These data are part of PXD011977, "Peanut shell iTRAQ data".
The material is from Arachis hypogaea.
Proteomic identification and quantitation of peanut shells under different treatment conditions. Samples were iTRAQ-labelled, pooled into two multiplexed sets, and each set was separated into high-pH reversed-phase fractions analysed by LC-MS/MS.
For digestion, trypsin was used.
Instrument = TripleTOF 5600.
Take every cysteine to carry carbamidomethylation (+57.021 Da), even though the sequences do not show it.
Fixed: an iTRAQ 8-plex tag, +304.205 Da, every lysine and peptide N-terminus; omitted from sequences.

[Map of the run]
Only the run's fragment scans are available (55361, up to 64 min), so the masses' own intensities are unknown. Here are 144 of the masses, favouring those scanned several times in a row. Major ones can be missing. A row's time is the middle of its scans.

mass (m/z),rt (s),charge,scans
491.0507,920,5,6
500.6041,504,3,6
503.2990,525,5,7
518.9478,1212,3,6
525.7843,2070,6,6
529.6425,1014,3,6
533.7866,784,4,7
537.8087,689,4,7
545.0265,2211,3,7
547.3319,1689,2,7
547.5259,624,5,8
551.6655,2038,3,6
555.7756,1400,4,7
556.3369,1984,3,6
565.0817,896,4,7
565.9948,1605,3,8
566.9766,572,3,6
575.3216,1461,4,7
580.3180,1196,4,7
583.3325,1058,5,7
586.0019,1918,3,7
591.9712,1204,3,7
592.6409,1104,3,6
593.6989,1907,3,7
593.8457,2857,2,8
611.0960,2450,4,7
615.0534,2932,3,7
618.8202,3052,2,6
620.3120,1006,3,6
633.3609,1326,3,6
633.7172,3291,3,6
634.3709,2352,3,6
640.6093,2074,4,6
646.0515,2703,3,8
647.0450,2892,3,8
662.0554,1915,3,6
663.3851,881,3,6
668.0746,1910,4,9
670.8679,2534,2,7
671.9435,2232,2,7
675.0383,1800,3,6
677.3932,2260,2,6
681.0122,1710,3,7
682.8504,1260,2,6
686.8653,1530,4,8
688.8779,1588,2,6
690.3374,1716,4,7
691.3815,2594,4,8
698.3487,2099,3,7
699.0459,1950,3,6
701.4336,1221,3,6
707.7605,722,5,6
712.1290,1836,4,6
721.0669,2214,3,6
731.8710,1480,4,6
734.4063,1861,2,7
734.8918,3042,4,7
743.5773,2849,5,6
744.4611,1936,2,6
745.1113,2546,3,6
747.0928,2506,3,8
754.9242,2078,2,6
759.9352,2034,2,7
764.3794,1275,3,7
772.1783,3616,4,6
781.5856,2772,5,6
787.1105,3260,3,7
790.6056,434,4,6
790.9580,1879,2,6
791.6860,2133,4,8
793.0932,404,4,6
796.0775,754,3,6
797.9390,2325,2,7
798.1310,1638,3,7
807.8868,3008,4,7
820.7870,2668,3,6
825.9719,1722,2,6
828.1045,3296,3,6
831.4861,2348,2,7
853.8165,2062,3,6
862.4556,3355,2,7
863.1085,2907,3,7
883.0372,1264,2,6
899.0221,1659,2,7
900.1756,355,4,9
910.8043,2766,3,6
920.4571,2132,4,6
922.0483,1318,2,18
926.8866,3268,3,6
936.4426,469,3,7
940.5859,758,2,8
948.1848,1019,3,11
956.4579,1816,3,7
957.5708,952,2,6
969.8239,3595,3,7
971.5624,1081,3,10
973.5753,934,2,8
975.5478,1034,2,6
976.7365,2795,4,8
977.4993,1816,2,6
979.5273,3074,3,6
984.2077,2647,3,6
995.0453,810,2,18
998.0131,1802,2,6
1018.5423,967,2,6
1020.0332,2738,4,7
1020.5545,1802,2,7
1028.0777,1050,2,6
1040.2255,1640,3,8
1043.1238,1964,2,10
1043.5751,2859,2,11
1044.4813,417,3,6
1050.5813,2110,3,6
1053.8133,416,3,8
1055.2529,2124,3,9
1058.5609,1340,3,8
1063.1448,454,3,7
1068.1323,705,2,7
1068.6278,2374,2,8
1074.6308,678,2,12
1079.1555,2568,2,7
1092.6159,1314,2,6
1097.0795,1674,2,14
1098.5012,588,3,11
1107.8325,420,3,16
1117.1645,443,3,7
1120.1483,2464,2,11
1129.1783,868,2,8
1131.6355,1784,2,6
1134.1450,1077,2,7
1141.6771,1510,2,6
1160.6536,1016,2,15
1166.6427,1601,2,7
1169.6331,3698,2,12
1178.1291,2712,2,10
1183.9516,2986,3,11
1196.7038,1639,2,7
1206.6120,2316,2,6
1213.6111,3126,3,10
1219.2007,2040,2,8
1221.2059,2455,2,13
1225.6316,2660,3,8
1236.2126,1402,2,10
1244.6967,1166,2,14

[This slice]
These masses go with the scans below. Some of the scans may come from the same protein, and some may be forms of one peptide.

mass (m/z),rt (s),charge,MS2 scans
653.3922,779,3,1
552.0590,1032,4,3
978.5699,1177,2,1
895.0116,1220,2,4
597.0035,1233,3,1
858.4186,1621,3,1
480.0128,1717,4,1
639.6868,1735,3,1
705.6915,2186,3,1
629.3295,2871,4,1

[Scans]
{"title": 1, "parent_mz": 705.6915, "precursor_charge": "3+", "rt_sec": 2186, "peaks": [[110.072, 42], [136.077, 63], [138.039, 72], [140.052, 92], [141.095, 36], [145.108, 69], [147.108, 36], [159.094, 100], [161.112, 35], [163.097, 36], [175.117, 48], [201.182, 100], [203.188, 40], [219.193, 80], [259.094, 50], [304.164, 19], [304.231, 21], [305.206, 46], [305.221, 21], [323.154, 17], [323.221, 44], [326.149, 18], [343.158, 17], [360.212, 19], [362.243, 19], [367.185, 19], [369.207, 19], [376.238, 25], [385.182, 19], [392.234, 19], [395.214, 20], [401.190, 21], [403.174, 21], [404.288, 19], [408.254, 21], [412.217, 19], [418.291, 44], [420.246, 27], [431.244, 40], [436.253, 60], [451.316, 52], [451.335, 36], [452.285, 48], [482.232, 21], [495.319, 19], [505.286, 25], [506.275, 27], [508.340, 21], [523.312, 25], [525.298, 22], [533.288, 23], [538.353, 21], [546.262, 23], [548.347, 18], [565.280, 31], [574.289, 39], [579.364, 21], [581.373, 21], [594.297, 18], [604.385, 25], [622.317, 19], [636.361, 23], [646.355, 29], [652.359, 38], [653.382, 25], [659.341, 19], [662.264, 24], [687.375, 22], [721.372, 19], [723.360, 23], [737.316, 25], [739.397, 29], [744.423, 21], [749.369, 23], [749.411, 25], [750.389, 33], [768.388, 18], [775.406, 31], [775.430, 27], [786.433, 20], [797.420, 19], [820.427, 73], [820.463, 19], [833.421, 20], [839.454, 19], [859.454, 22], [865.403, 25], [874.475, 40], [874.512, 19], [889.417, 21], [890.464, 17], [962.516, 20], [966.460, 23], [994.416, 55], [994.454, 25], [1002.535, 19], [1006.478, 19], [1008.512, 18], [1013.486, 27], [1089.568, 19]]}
Fragment annotation:
175.117,y1
533.288,y4
775.406,y6
874.475,y7
1089.568,y10
452.285,b1
523.312,b2
652.359,b3
739.397,b4
403.174,y3-NH3
723.360,y14-H2O++
721.372,b4-H2O
1008.512,b7-H2O
495.319,a2
Top hit: FAESTDAGSAVELINMR
Confidence: 90%
Other candidates: none close
Probable second peptide in the scan: MEGDQEIWAGPLSGYR, 3+, precursor 705.01. Ions: y4 482.232, b3 622.317, y8 820.427, b5 865.403

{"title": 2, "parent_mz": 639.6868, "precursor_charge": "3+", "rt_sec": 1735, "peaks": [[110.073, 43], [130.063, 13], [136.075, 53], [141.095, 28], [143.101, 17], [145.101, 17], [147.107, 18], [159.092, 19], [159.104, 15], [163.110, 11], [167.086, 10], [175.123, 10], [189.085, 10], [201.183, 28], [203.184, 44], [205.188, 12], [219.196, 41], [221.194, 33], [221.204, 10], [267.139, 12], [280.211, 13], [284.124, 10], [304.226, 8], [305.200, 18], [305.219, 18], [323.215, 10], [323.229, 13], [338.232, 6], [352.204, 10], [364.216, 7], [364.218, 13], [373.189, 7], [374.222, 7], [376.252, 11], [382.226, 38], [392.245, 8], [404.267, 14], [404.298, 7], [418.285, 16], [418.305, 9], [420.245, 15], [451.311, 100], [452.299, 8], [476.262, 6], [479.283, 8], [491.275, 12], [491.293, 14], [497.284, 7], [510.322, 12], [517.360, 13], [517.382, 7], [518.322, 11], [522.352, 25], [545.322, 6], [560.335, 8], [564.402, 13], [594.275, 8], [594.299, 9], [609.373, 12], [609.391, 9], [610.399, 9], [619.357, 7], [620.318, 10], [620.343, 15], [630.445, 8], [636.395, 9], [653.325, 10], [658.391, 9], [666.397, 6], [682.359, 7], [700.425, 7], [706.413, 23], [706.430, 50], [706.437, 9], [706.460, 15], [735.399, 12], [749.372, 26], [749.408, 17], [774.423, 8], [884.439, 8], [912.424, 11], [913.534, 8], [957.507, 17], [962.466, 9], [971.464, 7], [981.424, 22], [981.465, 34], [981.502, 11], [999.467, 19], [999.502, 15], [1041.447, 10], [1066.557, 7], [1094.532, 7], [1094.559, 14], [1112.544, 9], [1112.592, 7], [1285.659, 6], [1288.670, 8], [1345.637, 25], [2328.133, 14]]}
Fragment annotation:
451.311,y1
522.352,y2
609.391,y3
305.200,y3++
706.437,y4
476.262,y10+++
491.293,b1
620.343,b2
749.372,b3
912.424,b4
999.467,b5
1112.544,b6
981.465,b5-H2O
1094.559,b6-H2O
884.439,a4
136.075,Imm-Y
159.092,Imm-W
Top hit: WEEYSLVPSAK
Confidence: 99%
Other candidates: none close

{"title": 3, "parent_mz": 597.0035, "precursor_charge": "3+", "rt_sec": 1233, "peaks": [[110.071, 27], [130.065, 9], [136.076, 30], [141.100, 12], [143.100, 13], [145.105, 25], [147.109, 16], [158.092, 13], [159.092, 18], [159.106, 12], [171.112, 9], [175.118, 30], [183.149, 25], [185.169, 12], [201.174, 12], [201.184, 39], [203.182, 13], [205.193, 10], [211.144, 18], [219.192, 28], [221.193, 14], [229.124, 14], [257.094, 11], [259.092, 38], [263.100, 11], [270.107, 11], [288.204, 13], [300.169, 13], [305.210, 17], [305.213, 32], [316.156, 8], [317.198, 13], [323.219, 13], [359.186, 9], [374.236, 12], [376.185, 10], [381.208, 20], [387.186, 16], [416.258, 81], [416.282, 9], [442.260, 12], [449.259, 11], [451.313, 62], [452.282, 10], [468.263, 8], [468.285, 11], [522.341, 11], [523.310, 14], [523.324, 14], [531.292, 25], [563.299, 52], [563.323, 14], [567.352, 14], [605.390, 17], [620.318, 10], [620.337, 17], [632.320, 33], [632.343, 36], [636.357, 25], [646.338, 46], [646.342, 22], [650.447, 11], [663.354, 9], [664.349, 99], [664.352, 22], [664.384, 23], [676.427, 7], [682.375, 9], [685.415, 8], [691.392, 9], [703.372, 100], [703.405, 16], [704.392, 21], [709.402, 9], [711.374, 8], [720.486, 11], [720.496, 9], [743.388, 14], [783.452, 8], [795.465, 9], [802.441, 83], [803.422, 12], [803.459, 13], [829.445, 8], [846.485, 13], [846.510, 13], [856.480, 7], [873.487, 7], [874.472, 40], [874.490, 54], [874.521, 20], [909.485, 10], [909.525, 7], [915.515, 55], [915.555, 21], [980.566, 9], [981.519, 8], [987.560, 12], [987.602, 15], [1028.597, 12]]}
Fragment annotation:
175.118,y1
317.198,y3
416.258,y4
531.292,y5
632.343,y6
703.372,y7
802.441,y8
915.515,y9
1028.597,y10
563.323,y11++
449.259,b2
563.299,b3
664.352,b4
874.490,b6
987.560,b7
158.092,y1-NH3
229.124,y2-NH3
300.169,y3-NH3
646.342,b4-H2O
743.388,b5-H2O
856.480,b6-H2O
636.357,a4
387.186,int. VATD
305.210,tag ion
Top hit: SGNTPILVATDVAAR
Confidence: 99%
Other candidates: none close

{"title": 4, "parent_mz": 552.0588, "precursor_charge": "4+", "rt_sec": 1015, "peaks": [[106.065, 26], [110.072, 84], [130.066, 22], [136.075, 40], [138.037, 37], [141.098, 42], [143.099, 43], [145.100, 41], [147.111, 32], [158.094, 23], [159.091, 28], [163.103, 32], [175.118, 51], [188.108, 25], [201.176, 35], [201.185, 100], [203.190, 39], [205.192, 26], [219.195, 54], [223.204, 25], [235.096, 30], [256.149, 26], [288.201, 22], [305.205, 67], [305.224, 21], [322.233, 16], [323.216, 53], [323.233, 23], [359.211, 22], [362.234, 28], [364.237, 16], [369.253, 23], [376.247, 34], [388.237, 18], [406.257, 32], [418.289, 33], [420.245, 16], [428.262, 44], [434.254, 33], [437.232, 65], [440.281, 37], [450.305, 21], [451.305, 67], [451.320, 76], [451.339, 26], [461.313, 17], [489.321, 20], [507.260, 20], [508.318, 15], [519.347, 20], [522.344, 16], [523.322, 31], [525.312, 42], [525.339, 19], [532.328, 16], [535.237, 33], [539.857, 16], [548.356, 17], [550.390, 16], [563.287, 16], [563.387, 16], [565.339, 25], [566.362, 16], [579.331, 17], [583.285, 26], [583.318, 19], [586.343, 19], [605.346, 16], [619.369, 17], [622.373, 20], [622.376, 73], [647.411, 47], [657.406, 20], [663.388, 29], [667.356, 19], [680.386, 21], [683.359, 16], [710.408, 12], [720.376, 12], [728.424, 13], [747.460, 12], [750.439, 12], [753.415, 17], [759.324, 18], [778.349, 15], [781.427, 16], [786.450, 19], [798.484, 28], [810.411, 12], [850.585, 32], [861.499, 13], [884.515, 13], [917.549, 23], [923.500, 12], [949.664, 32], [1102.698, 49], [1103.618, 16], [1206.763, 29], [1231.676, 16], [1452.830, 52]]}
Fragment annotation:
175.118,y1
428.262,y4
525.312,y5
622.373,y6
753.415,y7
850.585,b2
949.664,b3
539.857,b4++
1206.763,b5
1452.830,b7
158.094,y1-NH3
605.346,y6-NH3
Top hit: KIVEQMDMPPPGVR
Confidence: 90%
Other candidates: none close

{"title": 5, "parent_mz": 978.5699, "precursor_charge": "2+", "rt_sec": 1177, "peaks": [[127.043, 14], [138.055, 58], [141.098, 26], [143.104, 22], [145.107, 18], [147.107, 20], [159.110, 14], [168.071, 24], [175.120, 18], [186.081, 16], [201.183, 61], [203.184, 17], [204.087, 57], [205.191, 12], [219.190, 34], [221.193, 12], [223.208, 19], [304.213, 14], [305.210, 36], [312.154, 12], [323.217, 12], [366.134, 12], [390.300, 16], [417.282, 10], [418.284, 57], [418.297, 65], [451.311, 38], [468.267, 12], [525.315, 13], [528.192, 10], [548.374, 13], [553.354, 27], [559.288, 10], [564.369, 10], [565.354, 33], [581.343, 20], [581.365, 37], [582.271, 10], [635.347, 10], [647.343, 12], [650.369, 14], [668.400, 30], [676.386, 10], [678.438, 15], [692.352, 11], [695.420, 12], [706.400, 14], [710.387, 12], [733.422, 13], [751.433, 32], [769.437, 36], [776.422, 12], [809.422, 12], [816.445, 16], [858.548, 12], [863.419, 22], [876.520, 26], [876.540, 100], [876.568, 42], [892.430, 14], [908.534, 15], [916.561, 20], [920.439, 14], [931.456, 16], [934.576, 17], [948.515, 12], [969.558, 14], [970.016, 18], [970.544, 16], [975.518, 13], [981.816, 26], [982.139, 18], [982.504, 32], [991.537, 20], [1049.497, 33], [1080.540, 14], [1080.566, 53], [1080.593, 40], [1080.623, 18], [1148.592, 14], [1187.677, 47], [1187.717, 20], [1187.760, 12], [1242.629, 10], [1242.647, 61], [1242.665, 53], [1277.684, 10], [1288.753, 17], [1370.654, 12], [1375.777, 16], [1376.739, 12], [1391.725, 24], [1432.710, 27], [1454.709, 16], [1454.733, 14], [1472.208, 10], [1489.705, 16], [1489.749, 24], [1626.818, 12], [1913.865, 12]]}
Fragment annotation:
451.311,y1
565.354,y2
678.438,y3
876.540,y5
1187.677,y8
1288.753,y9
1375.777,y10
418.297,b1
581.365,b2
668.400,b3
769.437,b4
1080.593,b7
858.548,y5-H2O
650.369,b3-H2O
751.433,b4-H2O
390.300,a1
969.558,parent-H2O++
312.154,int. PVD
305.210,tag ion
Top hit: IYSTPVDPTLNK
Confidence: 99%
Other candidates: none close

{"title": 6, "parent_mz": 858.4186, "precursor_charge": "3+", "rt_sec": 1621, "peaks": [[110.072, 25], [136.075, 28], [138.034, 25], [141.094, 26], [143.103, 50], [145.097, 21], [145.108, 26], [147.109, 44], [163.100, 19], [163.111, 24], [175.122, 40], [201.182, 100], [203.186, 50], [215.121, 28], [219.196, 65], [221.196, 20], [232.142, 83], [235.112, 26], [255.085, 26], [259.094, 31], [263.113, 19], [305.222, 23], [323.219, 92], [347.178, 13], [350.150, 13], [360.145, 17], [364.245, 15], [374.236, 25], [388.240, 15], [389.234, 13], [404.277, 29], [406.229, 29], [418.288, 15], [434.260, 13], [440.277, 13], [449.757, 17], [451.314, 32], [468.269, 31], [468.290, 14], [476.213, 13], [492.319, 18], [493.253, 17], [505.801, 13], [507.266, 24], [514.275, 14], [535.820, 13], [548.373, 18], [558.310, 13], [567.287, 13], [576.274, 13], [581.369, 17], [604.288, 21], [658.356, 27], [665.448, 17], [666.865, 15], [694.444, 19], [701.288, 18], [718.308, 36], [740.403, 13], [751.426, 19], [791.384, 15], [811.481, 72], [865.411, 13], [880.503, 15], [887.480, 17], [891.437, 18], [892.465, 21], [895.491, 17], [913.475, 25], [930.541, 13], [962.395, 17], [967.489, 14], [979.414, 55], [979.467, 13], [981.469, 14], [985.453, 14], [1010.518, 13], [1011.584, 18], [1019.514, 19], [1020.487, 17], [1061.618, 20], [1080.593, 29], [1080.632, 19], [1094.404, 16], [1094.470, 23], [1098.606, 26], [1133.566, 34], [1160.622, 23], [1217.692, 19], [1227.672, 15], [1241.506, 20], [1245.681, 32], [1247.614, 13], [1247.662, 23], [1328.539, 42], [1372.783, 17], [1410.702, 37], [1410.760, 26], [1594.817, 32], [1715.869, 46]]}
Fragment annotation: none made
Top hit: unidentified

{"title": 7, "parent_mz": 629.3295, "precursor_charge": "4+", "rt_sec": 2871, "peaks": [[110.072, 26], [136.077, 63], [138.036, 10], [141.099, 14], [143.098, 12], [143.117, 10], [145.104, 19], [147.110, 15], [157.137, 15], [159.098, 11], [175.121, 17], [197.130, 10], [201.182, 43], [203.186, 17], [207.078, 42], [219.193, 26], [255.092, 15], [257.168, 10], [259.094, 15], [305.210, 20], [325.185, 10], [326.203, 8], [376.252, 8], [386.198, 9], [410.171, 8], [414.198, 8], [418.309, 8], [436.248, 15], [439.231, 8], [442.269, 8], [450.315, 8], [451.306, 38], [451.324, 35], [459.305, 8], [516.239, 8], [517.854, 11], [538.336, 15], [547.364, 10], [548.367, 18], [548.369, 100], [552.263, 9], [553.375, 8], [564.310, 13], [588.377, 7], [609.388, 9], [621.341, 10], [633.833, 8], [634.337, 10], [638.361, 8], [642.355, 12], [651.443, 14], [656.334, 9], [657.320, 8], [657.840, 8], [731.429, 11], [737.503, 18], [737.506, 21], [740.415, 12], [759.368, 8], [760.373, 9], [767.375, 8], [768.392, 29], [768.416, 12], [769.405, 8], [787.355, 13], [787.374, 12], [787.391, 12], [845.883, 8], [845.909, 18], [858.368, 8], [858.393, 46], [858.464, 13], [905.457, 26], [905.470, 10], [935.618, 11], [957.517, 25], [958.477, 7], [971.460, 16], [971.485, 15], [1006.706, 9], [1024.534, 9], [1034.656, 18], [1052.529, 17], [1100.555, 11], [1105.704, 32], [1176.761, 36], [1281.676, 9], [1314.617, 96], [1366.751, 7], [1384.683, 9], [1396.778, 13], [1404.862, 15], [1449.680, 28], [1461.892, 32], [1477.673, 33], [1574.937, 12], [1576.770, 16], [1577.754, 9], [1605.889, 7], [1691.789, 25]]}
Fragment annotation:
451.324,y1
548.369,y2
436.248,b1
564.310,b2
621.341,b3
768.392,b4
905.457,b5
1052.529,b6
1314.617,b8
1477.673,b9
1576.770,b10
845.909,b11++
1024.534,a6
1449.680,a9
410.171,int. FFD
110.072,Imm-H
136.077,Imm-Y
305.210,tag ion
Top hit: MQGFHFFDYVNLYPK
Confidence: 99%
Other candidates: none close

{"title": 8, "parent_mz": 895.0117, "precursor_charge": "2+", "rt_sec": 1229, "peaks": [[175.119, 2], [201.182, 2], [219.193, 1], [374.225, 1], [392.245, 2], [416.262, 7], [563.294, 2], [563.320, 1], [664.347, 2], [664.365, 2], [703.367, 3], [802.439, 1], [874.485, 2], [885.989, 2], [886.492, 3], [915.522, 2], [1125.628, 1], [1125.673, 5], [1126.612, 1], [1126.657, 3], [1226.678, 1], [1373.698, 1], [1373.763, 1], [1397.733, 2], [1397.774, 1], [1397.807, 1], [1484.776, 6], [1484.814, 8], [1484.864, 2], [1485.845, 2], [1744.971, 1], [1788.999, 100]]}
Same neutral mass as scan 3, in a different charge state and at about the same time. Shared peaks include scan 3's b4, b6, y1, y4, y7, y8 and y9.
Fragment annotation:
175.119,y1
416.262,y4
703.367,y7
802.439,y8
915.522,y9
1125.673,y11
1397.774,y14
392.245,b1
664.365,b4
874.485,b6
1373.763,b11
885.989,parent-H2O++
886.492,parent-NH3++
Top hit: SGNTPILVATDVAAR
Confidence: 99%
Other candidates: none close

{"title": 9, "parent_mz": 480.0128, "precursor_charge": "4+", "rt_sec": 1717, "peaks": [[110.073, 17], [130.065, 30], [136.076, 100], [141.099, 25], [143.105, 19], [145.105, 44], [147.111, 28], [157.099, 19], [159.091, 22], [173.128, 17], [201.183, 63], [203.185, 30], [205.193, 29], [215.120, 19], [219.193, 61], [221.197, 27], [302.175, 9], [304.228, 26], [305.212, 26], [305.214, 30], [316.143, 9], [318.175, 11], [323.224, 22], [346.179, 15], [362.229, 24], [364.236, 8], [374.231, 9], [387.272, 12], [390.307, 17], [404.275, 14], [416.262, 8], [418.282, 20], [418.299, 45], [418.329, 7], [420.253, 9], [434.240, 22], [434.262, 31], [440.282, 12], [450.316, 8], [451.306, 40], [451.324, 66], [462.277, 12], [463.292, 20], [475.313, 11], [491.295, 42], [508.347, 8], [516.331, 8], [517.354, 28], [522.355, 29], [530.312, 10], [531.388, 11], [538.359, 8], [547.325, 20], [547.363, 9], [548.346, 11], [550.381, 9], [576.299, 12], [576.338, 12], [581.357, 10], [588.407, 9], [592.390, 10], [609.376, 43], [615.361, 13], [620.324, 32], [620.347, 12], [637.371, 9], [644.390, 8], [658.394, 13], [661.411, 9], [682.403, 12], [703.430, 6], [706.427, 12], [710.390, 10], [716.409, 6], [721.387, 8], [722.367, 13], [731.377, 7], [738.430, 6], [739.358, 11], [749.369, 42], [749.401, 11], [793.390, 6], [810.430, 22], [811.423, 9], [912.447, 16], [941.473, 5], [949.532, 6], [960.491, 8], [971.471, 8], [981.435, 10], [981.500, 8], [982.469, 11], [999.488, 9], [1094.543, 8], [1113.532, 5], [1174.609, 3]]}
Same neutral mass as scan 2, in a different charge state and at about the same time. The peaks in common include scan 2's b1, b3, b5, y2 and y4.
Fragment annotation:
451.324,y1
522.355,y2
609.376,y3
706.427,y4
491.295,b1
620.324,b2
749.369,b3
912.447,b4
999.488,b5
576.338,y8-NH3++
731.377,b3-H2O
1094.543,b6-H2O
463.292,a1
721.387,a3
971.471,a5
136.076,Imm-Y
159.091,Imm-W
305.212,tag ion
Top hit: WEEYSLVPSAK
Confidence: 99%
Other candidates: none close

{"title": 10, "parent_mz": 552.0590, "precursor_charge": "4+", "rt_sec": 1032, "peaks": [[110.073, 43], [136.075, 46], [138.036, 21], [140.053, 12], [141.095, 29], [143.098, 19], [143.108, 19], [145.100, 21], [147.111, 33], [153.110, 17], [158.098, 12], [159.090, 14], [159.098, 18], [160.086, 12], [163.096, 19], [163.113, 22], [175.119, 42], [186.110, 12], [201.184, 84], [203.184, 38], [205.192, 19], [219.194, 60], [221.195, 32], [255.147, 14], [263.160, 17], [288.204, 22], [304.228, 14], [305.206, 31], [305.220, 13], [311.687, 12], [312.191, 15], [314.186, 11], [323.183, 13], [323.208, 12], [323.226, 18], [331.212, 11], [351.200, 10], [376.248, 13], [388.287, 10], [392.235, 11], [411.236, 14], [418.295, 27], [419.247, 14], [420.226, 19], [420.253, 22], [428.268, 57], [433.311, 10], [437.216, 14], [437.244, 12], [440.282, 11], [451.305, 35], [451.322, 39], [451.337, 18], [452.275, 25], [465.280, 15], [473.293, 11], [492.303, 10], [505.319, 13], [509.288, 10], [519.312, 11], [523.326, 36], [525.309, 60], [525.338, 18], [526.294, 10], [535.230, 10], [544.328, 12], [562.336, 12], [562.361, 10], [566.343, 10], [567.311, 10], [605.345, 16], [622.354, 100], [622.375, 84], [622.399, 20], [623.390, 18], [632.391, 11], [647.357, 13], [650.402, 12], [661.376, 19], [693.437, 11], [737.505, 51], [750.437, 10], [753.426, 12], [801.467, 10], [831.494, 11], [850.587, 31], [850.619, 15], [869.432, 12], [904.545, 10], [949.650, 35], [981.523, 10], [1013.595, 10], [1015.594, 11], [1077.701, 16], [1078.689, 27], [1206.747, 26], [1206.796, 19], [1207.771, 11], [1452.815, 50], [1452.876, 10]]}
Same precursor as scan 4 and at about the same time. Shared peaks include scan 4's b2, b3, b5, b7, y1, y4, y5 and y6.
Fragment annotation:
175.119,y1
331.212,y3
428.268,y4
525.309,y5
263.160,y5++
622.375,y6
311.687,y6++
737.505,b1
850.587,b2
949.650,b3
1078.689,b4
1206.747,b5
1452.815,b7
314.186,y3-NH3
411.236,y4-NH3
605.345,y6-NH3
351.200,int. PPGV
Top hit: KIVEQMDMPPPGVR
Confidence: 99%
Other candidates: none close

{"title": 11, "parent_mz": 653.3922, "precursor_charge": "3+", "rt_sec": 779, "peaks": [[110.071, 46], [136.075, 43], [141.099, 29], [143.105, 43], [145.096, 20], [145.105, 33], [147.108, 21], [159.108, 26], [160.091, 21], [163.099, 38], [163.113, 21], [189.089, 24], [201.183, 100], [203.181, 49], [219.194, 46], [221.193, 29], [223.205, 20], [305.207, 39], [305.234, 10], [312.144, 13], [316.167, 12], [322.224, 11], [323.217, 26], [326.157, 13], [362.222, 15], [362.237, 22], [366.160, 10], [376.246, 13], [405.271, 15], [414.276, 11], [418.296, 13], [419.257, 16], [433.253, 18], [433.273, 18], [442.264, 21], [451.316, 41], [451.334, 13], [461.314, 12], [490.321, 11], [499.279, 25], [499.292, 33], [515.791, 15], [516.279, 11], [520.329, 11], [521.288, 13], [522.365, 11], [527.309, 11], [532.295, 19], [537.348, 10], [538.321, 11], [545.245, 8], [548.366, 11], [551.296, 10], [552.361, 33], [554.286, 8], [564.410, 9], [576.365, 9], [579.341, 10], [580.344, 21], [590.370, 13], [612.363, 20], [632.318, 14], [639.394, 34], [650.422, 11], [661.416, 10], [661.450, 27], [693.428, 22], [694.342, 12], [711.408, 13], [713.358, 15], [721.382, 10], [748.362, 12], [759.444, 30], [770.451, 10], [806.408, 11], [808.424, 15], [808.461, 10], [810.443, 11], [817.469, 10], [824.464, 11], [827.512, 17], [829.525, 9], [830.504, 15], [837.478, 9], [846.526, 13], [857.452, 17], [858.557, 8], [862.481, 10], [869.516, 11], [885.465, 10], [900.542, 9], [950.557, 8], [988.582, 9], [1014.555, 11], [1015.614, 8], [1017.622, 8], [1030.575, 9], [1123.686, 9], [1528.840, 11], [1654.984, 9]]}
Fragment annotation:
451.316,y1
548.366,y2
661.450,y3
552.361,y7++
639.394,y9++
433.273,b1
580.344,b2
405.271,a1
Top hit: QFTSSVFVPIPK
Confidence: 40%
Other candidates: anything else (60%)

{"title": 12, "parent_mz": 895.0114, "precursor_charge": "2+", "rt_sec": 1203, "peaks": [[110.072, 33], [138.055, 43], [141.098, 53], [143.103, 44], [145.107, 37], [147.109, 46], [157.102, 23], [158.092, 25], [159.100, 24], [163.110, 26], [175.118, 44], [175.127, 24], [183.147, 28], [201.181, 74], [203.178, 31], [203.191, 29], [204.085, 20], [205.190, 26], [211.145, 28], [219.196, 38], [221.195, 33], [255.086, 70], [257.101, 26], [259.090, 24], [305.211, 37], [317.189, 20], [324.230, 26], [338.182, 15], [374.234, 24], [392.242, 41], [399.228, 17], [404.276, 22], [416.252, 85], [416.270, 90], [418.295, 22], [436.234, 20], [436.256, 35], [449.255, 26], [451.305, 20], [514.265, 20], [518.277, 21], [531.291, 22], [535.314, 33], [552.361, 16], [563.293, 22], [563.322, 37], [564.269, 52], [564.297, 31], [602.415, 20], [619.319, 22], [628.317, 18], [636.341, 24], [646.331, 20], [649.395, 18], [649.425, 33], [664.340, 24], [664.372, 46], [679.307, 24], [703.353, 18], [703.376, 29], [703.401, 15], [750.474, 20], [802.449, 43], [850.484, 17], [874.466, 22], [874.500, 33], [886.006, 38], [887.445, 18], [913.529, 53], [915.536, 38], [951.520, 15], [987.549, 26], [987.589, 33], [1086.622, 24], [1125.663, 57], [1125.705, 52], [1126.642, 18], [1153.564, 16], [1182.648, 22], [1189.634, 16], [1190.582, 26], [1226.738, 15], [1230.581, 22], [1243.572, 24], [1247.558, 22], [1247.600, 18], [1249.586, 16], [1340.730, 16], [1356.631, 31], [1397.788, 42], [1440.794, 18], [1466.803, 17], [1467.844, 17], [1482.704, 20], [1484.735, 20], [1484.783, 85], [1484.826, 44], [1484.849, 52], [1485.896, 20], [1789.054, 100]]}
The same precursor as scan 8 and at about the same time. The peaks in common include that scan's b6, y1, y4, y7, y8, y9, y11 and y14.
Fragment annotation:
175.118,y1
317.189,y3
416.270,y4
531.291,y5
703.376,y7
802.449,y8
915.536,y9
1125.663,y11
1340.730,y13
1397.788,y14
392.242,b1
874.500,b6
987.589,b7
158.092,y1-NH3
399.228,y4-NH3
514.265,y5-NH3
449.255,y9-H2O++
535.314,a3
886.006,parent-H2O++
324.230,int. PIL
305.211,tag ion
Top hit: SGNTPILVATDVAAR
Confidence: 99%
Other candidates: none close

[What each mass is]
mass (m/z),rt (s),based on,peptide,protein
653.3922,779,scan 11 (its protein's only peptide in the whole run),QFTSSVFVPIPK (only a guess),"TF-B3 domain-containing protein (A0A444XAR5), if the peptide is right (rests on one peptide)"
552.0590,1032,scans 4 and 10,KIVEQMDMPPPGVR,RNA helicase (A0A444ZBY6)
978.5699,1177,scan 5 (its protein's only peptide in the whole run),IYSTPVDPTLNK,Peroxidase (A0A445ETI3) (rests on one peptide)
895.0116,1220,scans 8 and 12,SGNTPILVATDVAAR,RNA helicase (A0A444ZBY6)
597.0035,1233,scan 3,SGNTPILVATDVAAR,RNA helicase (A0A444ZBY6)
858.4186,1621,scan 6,no label,-
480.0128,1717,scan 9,WEEYSLVPSAK,a variant or close relative of 2-alkenal reductase (NADP(+)-dependent) (A0A444XES3)
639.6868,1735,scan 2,WEEYSLVPSAK,a variant or close relative of 2-alkenal reductase (NADP(+)-dependent) (A0A444XES3)
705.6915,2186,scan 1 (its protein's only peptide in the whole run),FAESTDAGSAVELINMR,Uncharacterized protein (A0A444X9U4) (rests on one peptide)
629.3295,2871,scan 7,MQGFHFFDYVNLYPK,2-alkenal reductase (NADP(+)-dependent) (A0A444XES3)

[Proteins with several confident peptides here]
- Scans 2, 7 and 9: 2 peptides of 2-alkenal reductase (NADP(+)-dependent) (Ahy_B09g095472, A0A444XES3) or of its close relatives.
- Scans 3, 4, 8, 10 and 12: 2 peptides of RNA helicase (Ahy_B04g069226, A0A444ZBY6). These scans cover residues 355-368 and 487-501 of its 637 residues.